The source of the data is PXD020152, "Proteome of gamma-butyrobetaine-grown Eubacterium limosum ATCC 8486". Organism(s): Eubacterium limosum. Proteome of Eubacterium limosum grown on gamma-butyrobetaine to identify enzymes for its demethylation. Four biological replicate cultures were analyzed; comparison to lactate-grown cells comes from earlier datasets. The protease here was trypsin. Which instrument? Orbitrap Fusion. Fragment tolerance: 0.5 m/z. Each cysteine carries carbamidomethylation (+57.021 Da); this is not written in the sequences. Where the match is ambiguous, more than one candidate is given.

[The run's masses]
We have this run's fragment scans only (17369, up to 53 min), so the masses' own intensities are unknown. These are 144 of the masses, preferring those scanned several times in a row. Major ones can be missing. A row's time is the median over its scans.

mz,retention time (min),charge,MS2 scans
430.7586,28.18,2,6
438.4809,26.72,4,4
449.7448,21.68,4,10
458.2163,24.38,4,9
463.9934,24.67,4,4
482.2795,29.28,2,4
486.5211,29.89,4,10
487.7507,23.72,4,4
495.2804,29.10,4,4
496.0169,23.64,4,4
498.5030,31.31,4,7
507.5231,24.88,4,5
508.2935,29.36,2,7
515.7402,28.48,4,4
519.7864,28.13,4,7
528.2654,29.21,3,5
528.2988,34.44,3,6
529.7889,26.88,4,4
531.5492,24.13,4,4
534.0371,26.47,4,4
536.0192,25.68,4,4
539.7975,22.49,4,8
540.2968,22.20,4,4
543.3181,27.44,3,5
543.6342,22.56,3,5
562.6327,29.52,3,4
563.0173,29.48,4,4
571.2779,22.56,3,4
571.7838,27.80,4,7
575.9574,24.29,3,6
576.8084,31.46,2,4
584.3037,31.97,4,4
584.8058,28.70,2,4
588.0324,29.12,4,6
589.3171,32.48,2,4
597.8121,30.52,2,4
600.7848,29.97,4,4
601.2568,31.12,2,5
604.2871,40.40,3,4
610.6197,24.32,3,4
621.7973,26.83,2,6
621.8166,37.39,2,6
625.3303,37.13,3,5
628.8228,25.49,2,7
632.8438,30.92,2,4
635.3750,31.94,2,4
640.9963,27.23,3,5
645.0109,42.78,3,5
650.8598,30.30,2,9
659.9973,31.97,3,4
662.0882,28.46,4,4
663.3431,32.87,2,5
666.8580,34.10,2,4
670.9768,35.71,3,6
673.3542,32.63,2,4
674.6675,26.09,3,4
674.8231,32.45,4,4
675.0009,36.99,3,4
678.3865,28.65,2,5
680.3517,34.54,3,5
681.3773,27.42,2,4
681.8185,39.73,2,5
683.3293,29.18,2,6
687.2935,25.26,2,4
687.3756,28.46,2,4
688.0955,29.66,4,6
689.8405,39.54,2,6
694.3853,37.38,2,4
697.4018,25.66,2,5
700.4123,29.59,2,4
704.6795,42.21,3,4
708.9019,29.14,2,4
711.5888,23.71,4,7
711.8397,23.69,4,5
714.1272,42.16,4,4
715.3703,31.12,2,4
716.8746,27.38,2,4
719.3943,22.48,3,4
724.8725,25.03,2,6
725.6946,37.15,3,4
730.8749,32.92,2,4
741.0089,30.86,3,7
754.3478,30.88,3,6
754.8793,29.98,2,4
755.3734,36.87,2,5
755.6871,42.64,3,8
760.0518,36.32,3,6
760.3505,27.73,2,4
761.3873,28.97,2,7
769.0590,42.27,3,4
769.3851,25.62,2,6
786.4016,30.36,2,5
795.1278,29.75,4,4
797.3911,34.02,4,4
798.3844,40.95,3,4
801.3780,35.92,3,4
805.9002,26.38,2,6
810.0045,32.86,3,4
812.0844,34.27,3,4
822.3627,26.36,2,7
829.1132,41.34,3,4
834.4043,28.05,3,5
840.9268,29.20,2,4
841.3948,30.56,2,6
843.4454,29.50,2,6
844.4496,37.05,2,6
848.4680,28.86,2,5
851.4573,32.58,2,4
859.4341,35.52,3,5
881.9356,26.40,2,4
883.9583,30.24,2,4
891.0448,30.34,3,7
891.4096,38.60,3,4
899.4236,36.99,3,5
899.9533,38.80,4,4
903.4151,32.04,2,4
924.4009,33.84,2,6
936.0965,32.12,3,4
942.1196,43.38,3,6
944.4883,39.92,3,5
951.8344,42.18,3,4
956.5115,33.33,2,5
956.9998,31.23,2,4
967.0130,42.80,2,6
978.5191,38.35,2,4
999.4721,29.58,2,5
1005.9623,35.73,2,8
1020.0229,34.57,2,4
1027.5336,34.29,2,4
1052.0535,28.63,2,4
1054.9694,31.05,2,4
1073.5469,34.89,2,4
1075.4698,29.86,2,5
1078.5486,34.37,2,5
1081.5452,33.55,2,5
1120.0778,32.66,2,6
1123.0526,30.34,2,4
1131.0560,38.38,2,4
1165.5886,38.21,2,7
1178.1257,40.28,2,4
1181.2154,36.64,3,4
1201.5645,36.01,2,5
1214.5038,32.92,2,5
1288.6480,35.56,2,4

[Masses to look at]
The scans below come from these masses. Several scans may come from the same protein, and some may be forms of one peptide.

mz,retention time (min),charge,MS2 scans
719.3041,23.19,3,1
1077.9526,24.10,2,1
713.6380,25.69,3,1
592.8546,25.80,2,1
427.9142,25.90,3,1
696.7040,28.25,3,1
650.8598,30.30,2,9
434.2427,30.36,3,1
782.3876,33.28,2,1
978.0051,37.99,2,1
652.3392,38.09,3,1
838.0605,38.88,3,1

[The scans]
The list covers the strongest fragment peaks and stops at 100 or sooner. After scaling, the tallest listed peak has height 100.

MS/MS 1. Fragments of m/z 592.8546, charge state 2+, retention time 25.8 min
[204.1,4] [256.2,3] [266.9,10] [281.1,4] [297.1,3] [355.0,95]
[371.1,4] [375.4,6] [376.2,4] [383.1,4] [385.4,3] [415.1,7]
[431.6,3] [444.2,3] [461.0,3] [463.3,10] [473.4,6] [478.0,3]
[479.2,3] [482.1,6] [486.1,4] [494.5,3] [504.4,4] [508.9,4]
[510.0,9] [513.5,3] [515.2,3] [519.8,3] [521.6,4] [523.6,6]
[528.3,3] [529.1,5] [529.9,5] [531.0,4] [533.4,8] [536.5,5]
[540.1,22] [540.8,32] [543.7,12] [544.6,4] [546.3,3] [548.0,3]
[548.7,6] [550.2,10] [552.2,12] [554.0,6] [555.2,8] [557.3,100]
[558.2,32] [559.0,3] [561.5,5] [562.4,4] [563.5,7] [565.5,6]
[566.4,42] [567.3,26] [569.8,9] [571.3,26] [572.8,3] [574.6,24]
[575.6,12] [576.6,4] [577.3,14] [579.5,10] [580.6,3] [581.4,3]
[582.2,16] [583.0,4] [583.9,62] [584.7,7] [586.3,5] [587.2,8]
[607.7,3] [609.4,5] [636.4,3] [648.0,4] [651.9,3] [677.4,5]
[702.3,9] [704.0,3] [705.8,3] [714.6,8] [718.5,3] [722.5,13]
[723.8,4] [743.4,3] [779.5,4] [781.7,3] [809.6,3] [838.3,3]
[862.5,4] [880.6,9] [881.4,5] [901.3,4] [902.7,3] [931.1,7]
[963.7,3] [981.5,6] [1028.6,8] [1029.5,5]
Interpretation: RPELIISATGK (very strong)
From: Diol dehydratase small subunit (pduE, A0AAC9QT38)
Fragment assignments:
mz,ion
204.1,y2
355.0,a3
463.3,y5
479.2,b4-NH3
583.9,prec-H2O(2+)
609.4,b5
722.5,b6
809.6,b7
862.5,b8-H2O
880.6,b8
881.4,b8 M+1
981.5,b9
1028.6,y10
1029.5,y10 M+1

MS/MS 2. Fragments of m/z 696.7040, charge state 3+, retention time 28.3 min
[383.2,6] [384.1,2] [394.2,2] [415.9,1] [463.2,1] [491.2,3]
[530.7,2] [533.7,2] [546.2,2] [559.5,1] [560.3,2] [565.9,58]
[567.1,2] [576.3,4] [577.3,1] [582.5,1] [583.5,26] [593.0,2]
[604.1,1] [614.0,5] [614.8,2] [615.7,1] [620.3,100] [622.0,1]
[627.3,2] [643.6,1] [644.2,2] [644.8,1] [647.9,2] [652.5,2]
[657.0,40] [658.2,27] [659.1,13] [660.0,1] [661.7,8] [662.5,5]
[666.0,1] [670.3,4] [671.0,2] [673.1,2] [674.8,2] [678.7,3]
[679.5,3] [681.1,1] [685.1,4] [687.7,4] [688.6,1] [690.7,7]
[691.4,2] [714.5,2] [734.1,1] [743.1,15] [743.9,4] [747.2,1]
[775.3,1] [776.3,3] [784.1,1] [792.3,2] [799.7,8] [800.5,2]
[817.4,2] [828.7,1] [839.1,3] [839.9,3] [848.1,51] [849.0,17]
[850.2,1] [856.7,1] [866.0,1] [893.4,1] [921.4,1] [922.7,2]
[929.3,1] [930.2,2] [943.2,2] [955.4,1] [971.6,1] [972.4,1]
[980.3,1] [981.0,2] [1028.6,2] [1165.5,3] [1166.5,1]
Interpretation: DDYPIGDKRPELIISATGK (very strong)
From: Diol dehydratase small subunit (pduE, A0AAC9QT38)
Fragment assignments:
mz,ion
491.2,b4
565.9,y16(3+)
576.3,y6
577.3,y6 M+1
593.0,y11(2+)
620.3,y17(3+)
657.0,y12(2+)
743.1,y14(2+)
776.3,b7
799.7,y15(2+)
848.1,y16(2+)

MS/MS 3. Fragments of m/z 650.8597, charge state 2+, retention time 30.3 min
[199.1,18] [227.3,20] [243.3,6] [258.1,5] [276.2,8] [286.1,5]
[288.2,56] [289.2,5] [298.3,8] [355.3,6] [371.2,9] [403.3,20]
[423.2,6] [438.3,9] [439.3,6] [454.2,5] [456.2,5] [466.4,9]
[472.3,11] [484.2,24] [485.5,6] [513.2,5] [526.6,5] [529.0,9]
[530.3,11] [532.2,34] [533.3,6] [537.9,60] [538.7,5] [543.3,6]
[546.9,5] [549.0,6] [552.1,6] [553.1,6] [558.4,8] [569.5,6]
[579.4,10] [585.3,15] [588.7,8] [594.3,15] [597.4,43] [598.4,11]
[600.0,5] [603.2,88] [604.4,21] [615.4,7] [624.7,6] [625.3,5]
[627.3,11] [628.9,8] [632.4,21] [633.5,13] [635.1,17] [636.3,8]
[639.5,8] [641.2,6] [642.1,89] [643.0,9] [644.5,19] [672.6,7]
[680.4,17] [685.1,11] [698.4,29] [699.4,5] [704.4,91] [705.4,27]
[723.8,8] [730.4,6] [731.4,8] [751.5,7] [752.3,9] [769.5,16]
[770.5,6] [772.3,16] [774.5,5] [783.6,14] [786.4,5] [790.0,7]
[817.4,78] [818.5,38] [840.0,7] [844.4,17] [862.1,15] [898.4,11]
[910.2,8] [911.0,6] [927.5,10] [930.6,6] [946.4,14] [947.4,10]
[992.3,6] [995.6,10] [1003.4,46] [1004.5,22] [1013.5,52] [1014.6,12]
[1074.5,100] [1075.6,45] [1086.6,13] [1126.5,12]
Interpretation: LLAGELTAEDLR (very strong)
From: Diol dehydratase small subunit (pduE, A0AAC9QT38)
Fragment assignments:
mz,ion
199.1,a2
227.3,b2
288.2,y2
403.3,y3
456.2,a5
484.2,b5
532.2,y4
533.3,y4 M+1
537.9,y10(2+)
579.4,b6-H2O
585.3,y5-H2O or y11-H2O(2+)
594.3,y11(2+)
597.4,b6
598.4,b6 M+1
603.2,y5
604.4,y5 M+1
642.1,prec-H2O(2+)
680.4,b7-H2O
698.4,b7
699.4,b7 M+1
704.4,y6
705.4,y6 M+1
751.5,b8-H2O
769.5,b8
770.5,b8 M+1
817.4,y7
818.5,y7 M+1
898.4,b9
946.4,y8
947.4,y8 M+1
1003.4,y9
1004.5,y9 M+1
1013.5,b10
1014.6,b10 M+1
1074.5,y10
1075.6,y10 M+1
1126.5,b11

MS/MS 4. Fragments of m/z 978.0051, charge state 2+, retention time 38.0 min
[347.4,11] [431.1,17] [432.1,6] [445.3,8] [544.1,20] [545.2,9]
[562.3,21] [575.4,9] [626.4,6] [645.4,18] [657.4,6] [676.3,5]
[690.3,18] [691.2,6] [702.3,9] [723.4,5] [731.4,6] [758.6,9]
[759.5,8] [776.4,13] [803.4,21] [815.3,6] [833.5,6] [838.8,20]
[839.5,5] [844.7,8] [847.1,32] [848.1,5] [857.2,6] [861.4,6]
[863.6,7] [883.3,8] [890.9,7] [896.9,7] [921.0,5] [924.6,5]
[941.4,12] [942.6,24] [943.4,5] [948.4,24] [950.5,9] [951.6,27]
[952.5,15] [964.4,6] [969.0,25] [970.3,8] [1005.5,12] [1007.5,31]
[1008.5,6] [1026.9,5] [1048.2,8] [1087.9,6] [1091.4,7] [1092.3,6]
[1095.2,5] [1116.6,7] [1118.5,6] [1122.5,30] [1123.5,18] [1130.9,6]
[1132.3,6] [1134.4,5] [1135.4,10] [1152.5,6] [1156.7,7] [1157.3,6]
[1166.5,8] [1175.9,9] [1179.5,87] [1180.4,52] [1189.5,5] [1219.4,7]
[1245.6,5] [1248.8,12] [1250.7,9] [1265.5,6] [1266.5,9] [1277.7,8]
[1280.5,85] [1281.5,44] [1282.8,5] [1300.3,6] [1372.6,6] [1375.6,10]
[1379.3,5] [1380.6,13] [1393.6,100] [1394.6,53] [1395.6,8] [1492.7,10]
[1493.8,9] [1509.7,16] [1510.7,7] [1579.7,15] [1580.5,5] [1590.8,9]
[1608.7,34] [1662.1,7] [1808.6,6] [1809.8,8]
Interpretation: YVLSVITGDGFLDEVAEK (very strong)
From: Acetylornithine aminotransferase (argD, A0AAC9QX44)
Fragment assignments:
mz,ion
445.3,b4-H2O
562.3,b5
575.4,y5
657.4,b6-H2O
690.3,y6
691.2,y6 M+1
776.4,b7
803.4,y7
833.5,b8
847.1,y16(2+)
948.4,b9
950.5,y8
969.0,prec-H2O(2+)
1005.5,b10
1007.5,y9
1008.5,y9 M+1
1122.5,y10
1123.5,y10 M+1
1134.4,b11-H2O
1152.5,b11
1179.5,y11
1180.4,y11 M+1
1265.5,b12
1280.5,y12
1281.5,y12 M+1
1375.6,y13-H2O
1380.6,b13
1393.6,y13
1394.6,y13 M+1
1492.7,y14
1493.8,y14 M+1
1509.7,b14
1510.7,b14 M+1
1579.7,y15
1580.5,y15 M+1
1590.8,b15-H2O
1608.7,b15

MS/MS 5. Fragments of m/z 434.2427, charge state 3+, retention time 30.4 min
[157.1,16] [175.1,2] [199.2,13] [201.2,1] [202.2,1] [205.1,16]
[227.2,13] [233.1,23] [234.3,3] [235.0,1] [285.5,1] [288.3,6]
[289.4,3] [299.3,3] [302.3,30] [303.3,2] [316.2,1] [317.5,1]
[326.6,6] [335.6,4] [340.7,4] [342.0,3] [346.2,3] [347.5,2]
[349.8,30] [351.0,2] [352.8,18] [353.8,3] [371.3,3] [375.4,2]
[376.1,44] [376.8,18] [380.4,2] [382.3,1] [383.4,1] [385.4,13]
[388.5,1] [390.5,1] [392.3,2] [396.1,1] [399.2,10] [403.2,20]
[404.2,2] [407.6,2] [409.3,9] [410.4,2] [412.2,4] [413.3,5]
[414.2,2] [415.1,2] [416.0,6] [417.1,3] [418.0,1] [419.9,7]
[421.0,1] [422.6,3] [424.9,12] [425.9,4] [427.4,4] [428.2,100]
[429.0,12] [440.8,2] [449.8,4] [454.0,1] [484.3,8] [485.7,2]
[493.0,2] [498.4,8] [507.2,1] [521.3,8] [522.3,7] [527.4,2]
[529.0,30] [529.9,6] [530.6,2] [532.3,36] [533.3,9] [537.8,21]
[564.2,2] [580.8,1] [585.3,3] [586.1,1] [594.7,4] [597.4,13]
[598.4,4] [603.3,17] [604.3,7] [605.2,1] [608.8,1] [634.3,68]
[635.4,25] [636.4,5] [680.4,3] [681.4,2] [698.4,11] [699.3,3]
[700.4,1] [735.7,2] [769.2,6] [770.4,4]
The same neutral mass as scan 3, at another charge and at about the same time. The peaks in common include that scan's b5, b6, b7, y2, y3, y4, y5 and y10(2+).
Interpretation: LLAGELTAEDLR (very strong)
From: Diol dehydratase small subunit (pduE, A0AAC9QT38)
Fragment assignments:
mz,ion
157.1,y1-H2O
199.2,a2
227.2,b2
288.3,y2
302.3,y5(2+)
349.8,b7(2+)
352.8,y6(2+)
376.1,b8-H2O(2+)
385.4,b8(2+)
403.2,y3
404.2,y3 M+1
409.3,y7(2+)
428.2,prec-H2O(3+)
484.3,b5
498.4,b10-H2O(2+)
529.0,y10-H2O(2+)
532.3,y4
533.3,y4 M+1
537.8,y10(2+)
597.4,b6
598.4,b6 M+1
603.3,y5
604.3,y5 M+1
680.4,b7-H2O
698.4,b7
699.3,b7 M+1

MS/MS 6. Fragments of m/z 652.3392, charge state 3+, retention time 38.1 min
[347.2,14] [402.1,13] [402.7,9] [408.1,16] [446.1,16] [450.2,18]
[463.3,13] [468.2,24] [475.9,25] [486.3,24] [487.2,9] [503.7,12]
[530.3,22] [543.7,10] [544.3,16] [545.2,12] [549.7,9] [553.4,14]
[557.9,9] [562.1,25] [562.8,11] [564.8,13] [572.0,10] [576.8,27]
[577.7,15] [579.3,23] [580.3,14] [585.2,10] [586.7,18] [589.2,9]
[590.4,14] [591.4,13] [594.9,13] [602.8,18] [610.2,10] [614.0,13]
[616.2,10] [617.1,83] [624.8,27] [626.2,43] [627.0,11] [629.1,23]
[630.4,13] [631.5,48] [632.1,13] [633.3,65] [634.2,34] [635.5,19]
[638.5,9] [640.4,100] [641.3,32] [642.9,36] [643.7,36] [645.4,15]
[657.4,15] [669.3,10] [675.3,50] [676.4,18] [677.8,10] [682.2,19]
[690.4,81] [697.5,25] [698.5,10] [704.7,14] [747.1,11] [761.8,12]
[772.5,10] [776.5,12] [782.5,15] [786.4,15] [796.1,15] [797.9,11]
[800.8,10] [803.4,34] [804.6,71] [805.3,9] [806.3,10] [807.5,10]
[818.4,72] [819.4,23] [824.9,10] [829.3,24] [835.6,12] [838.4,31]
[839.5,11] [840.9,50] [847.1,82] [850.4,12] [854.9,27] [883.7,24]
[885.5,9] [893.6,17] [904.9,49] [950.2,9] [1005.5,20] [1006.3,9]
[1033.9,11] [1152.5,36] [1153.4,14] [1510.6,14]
The same neutral mass as scan 4, at another charge and at about the same time. Recurring here: that scan's b7, b10, b11, y6, y7 and y16(2+).
Interpretation: YVLSVITGDGFLDEVAEK (very strong)
From: Acetylornithine aminotransferase (argD, A0AAC9QX44)
Fragment assignments:
mz,ion
347.2,y3
446.1,y4
463.3,b4
475.9,y8(2+)
544.3,b5-H2O
562.1,b5 or y10(2+)
576.8,b11(2+)
590.4,y11(2+)
633.3,b12(2+)
640.4,y12(2+)
657.4,b6-H2O
675.3,b6
676.4,b6 M+1
690.4,y6
697.5,y13(2+)
747.1,y14(2+)
776.5,b7
803.4,y7
804.6,b15(2+)
840.9,b16(2+)
847.1,y16(2+)
904.9,b17(2+)
1005.5,b10
1152.5,b11
1153.4,b11 M+1

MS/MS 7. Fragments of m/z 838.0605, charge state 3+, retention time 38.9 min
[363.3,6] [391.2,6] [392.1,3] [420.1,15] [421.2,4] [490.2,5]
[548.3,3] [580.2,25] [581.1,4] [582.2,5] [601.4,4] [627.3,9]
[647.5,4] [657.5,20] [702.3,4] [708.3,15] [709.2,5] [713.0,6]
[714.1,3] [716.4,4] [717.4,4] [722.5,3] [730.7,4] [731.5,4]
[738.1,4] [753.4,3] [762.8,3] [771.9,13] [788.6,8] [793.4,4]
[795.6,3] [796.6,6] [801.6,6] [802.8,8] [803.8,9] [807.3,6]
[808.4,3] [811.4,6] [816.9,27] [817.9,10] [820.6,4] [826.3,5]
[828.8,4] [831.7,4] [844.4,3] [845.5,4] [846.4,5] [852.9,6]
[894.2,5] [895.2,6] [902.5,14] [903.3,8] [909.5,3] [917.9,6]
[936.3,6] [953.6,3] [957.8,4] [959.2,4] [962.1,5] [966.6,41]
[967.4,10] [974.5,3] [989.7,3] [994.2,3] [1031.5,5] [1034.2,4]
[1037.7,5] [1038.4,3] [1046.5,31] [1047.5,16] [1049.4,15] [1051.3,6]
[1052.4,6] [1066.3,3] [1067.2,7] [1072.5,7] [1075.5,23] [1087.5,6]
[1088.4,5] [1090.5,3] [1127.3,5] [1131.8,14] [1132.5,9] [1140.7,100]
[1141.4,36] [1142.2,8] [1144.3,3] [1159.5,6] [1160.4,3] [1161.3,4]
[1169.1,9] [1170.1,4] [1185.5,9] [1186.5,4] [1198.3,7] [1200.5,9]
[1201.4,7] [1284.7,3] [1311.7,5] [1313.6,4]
Interpretation: KLCDDENLVLIFDEVQCGMGR as its M+1 isotope (very strong)
From: Acetylornithine aminotransferase (argD, A0AAC9QX44)
Fragment assignments:
mz,ion
363.3,y3
420.1,y4
421.2,y4 M+1
580.2,y5
581.1,y5 M+1
657.5,b11(2+)
708.3,y6
709.2,y6 M+1
788.6,b13(2+)
807.3,y7
808.4,y7 M+1
902.5,b15(2+)
936.3,y8
966.6,b16(2+)
1046.5,b17(2+)
1051.3,y9
1075.5,b18(2+)
1087.5,b9
1088.4,b9 M+1
1140.7,b19(2+)
1169.1,b20(2+)
1200.5,b10
1201.4,b10 M+1
1313.6,b11

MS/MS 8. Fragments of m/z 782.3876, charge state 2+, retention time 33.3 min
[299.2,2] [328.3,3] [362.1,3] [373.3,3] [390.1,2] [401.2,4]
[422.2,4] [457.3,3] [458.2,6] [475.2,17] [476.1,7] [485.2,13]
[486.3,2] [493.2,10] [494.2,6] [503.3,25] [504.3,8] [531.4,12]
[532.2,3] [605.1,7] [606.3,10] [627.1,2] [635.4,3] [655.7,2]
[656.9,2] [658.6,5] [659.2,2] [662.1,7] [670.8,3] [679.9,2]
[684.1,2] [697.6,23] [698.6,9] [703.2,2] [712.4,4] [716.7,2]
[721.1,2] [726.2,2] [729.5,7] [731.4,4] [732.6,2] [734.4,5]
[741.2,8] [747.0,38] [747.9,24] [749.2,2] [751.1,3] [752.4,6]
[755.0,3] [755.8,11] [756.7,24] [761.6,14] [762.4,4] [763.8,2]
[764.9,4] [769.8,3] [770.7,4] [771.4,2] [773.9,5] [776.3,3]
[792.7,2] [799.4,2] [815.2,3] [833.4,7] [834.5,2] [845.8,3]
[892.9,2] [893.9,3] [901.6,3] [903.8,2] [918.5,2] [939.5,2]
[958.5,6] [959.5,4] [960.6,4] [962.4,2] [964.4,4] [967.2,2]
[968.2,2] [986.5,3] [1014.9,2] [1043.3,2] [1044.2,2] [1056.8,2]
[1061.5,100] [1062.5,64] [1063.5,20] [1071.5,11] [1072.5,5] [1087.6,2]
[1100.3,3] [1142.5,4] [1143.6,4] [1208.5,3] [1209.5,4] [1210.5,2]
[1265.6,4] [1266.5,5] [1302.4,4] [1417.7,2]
Interpretation: GIAGGFPMGGIIACDK (very strong)
From: Acetylornithine aminotransferase (argD, A0AAC9QX44)
Fragment assignments:
mz,ion
299.2,b4
422.2,y3
475.2,a6 or y4-H2O
485.2,b6-H2O
486.3,b6-H2O M+1
493.2,y4
503.3,b6
504.3,b6 M+1
531.4,y10(2+)
606.3,y5
697.6,y14(2+)
731.4,b8
776.3,y7
833.4,y8
834.5,y8 M+1
958.5,b11
959.5,b11 M+1
964.4,y9
1061.5,y10
1062.5,y10 M+1
1071.5,b12
1072.5,b12 M+1
1142.5,b13
1143.6,b13 M+1
1208.5,y11
1265.6,y12
1417.7,b15

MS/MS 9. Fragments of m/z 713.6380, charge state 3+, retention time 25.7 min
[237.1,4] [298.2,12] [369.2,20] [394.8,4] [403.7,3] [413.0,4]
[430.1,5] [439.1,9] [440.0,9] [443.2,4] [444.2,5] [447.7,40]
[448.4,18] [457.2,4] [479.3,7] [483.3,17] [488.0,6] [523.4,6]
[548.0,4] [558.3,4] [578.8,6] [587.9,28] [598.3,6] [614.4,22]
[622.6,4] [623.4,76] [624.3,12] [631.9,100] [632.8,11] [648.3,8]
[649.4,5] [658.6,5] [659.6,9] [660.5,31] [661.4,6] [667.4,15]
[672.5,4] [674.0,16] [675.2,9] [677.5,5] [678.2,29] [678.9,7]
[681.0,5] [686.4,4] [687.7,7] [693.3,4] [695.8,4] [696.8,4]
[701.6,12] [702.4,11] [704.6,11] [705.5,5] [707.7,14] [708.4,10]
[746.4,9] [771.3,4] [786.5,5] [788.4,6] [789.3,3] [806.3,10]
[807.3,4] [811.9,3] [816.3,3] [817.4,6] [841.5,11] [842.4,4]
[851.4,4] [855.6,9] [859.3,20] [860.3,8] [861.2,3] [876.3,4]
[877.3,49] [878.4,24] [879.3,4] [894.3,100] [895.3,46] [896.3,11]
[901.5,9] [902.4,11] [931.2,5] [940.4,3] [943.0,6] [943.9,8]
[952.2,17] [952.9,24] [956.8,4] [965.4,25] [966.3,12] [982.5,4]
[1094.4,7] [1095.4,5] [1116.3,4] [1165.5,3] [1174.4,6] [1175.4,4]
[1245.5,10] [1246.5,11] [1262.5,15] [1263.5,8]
Interpretation: QVMASMSAAPAEAPSCACGDK (very strong)
From: Diol dehydratase small subunit (pduE, A0AAC9QT38)
Fragment assignments:
mz,ion
430.1,b4
447.7,y8(2+)
483.3,y9(2+)
587.9,b12(2+)
614.4,b13-H2O(2+)
623.4,b13(2+)
631.9,y12(2+)
648.3,b6
667.4,y13(2+)
707.7,prec-H2O(3+)
746.4,y15(2+)
788.4,b8-H2O
806.3,b8
807.3,b8 M+1
811.9,y16(2+)
855.6,y17(2+)
859.3,b9-H2O
860.3,b9-H2O M+1
876.3,y8-H2O
877.3,b9
878.4,b9 M+1
894.3,y8
895.3,y8 M+1
965.4,y9
966.3,y9 M+1
1094.4,y10
1095.4,y10 M+1
1165.5,y11
1174.4,b12
1175.4,b12 M+1
1245.5,b13
1262.5,y12
1263.5,y12 M+1

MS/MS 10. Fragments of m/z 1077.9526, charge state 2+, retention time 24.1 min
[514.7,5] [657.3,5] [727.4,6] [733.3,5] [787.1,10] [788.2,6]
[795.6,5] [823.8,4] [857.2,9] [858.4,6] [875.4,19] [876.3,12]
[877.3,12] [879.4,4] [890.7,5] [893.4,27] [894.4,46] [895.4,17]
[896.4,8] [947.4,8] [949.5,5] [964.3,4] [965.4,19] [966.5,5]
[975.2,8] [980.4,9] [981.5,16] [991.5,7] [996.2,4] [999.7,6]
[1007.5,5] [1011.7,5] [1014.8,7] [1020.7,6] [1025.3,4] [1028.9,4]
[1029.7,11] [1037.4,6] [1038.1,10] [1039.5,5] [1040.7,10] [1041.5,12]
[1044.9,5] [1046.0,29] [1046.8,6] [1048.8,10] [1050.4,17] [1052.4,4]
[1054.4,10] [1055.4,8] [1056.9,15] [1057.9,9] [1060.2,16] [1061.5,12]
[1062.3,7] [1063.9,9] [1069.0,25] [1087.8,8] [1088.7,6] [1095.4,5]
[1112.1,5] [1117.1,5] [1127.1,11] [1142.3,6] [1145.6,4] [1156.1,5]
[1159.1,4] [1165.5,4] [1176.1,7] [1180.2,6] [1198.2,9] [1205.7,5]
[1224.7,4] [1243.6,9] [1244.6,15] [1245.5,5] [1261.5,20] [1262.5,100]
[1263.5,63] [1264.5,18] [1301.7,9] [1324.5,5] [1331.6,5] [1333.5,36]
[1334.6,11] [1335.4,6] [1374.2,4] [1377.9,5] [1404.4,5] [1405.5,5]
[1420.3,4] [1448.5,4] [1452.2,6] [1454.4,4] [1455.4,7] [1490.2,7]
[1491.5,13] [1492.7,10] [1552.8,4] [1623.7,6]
Compared with scan 9, the neutral mass is about 16.00 Da heavier. Recurring here: that scan's y8, y9, y11 and y12. Moved by the same mass: that scan's b9 to 893.4, b13 to 1261.5.
Interpretation: QVM(+15.99)ASMSAAPAEAPSCACGDK (weak); QVMASM(+15.99)SAAPAEAPSCACGDK (weak)
These differ only in where the modification sits.
From: Diol dehydratase small subunit (pduE, A0AAC9QT38)
Fragment assignments, taking the likeliest candidate:
mz,ion
733.3,b7-H2O
875.4,b9-H2O
877.3,y8-NH3
893.4,b9
894.4,y8
895.4,y8 M+1
947.4,y9-H2O
965.4,y9
966.5,y9 M+1
1061.5,b11
1062.3,b11 M+1
1069.0,prec-H2O(2+)
1165.5,y11
1243.6,b13-H2O
1261.5,b13
1262.5,y12
1263.5,y12 M+1
1333.5,y13
1334.6,y13 M+1
1491.5,y15

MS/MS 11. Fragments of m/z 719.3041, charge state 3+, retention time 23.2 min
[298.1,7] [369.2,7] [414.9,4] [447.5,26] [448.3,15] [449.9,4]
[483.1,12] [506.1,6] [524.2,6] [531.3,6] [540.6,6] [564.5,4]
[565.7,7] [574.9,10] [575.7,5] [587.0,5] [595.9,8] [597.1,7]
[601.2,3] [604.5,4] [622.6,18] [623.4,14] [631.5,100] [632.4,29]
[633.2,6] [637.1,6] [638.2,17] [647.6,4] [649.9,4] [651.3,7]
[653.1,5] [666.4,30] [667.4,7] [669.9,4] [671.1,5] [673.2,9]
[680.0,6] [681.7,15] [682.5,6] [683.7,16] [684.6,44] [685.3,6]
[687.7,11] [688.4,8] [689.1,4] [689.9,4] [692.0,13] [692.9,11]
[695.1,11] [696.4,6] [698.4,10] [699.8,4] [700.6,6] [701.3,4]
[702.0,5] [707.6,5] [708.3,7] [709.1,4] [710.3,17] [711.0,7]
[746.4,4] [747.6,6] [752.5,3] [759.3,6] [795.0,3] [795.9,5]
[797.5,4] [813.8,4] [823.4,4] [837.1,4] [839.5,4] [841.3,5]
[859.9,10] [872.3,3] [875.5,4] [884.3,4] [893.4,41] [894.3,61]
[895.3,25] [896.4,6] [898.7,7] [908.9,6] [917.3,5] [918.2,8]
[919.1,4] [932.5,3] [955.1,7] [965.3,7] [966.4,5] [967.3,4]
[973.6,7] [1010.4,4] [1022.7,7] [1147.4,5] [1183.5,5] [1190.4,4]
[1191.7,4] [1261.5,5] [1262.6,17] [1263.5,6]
Interpretation: QVMASM(+15.99)SAAPAEAPSCACGDK as its M+1 isotope (moderate); QVM(+15.99)ASMSAAPAEAPSCACGDK as its M+1 isotope (very weak)
These differ only in where the modification sits.
From: Diol dehydratase small subunit (pduE, A0AAC9QT38)
Fragment assignments, taking the likeliest candidate:
mz,ion
447.5,b9(2+) or y8(2+)
595.9,b12(2+)
631.5,b13(2+)
710.3,y6
893.4,b9
894.3,y8
895.3,y8 M+1
965.3,y9
966.4,y9 M+1
1190.4,b12
1261.5,b13
1262.6,y12
1263.5,y12 M+1

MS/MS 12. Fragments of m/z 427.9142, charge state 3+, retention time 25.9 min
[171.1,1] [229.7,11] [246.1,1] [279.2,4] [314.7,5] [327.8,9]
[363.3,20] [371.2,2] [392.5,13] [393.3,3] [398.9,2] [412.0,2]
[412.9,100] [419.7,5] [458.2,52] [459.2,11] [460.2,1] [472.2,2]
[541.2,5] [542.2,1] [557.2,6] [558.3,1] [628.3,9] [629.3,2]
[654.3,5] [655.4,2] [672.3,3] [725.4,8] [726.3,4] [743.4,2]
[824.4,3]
Interpretation: RAAELIAVPDAR (strong)
From: Diol dehydratase small subunit (pduE, A0AAC9QT38)
Fragment assignments:
mz,ion
229.7,y4(2+)
246.1,y2
279.2,y5(2+)
314.7,y6(2+)
327.8,b6(2+)
363.3,b7(2+)
412.9,b8(2+)
458.2,y4
459.2,y4 M+1
541.2,b5
542.2,b5 M+1
557.2,y5
558.3,y5 M+1
628.3,y6
629.3,y6 M+1
654.3,b6
655.4,b6 M+1
725.4,b7
726.3,b7 M+1
824.4,b8

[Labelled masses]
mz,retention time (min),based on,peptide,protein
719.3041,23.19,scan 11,QVMASM(+15.99)SAAPAEAPSCACGDK as its M+1 isotope (site uncertain),pduE
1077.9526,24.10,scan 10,QVM(+15.99)ASMSAAPAEAPSCACGDK (site uncertain),pduE
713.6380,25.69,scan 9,QVMASMSAAPAEAPSCACGDK,pduE
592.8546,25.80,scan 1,RPELIISATGK,pduE
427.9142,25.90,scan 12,RAAELIAVPDAR,pduE
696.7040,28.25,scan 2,DDYPIGDKRPELIISATGK,pduE
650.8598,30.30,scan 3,LLAGELTAEDLR,pduE
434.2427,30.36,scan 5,LLAGELTAEDLR,pduE
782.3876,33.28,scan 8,GIAGGFPMGGIIACDK,argD
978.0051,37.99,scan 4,YVLSVITGDGFLDEVAEK,argD
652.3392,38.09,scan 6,YVLSVITGDGFLDEVAEK,argD
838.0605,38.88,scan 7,KLCDDENLVLIFDEVQCGMGR as its M+1 isotope,argD

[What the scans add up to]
- Scans 1, 2, 3, 5, 9, 10, 11 and 12: 5 peptides of Diol dehydratase small subunit (pduE, A0AAC9QT38). These scans cover residues 13-33, 37-55, 65-76 and 103-114 of its 169 residues.
- Scans 4, 6, 7 and 8: 3 peptides of Acetylornithine aminotransferase (argD, A0AAC9QX44). These scans cover residues 212-232, 254-269 and 295-312 of its 394 residues.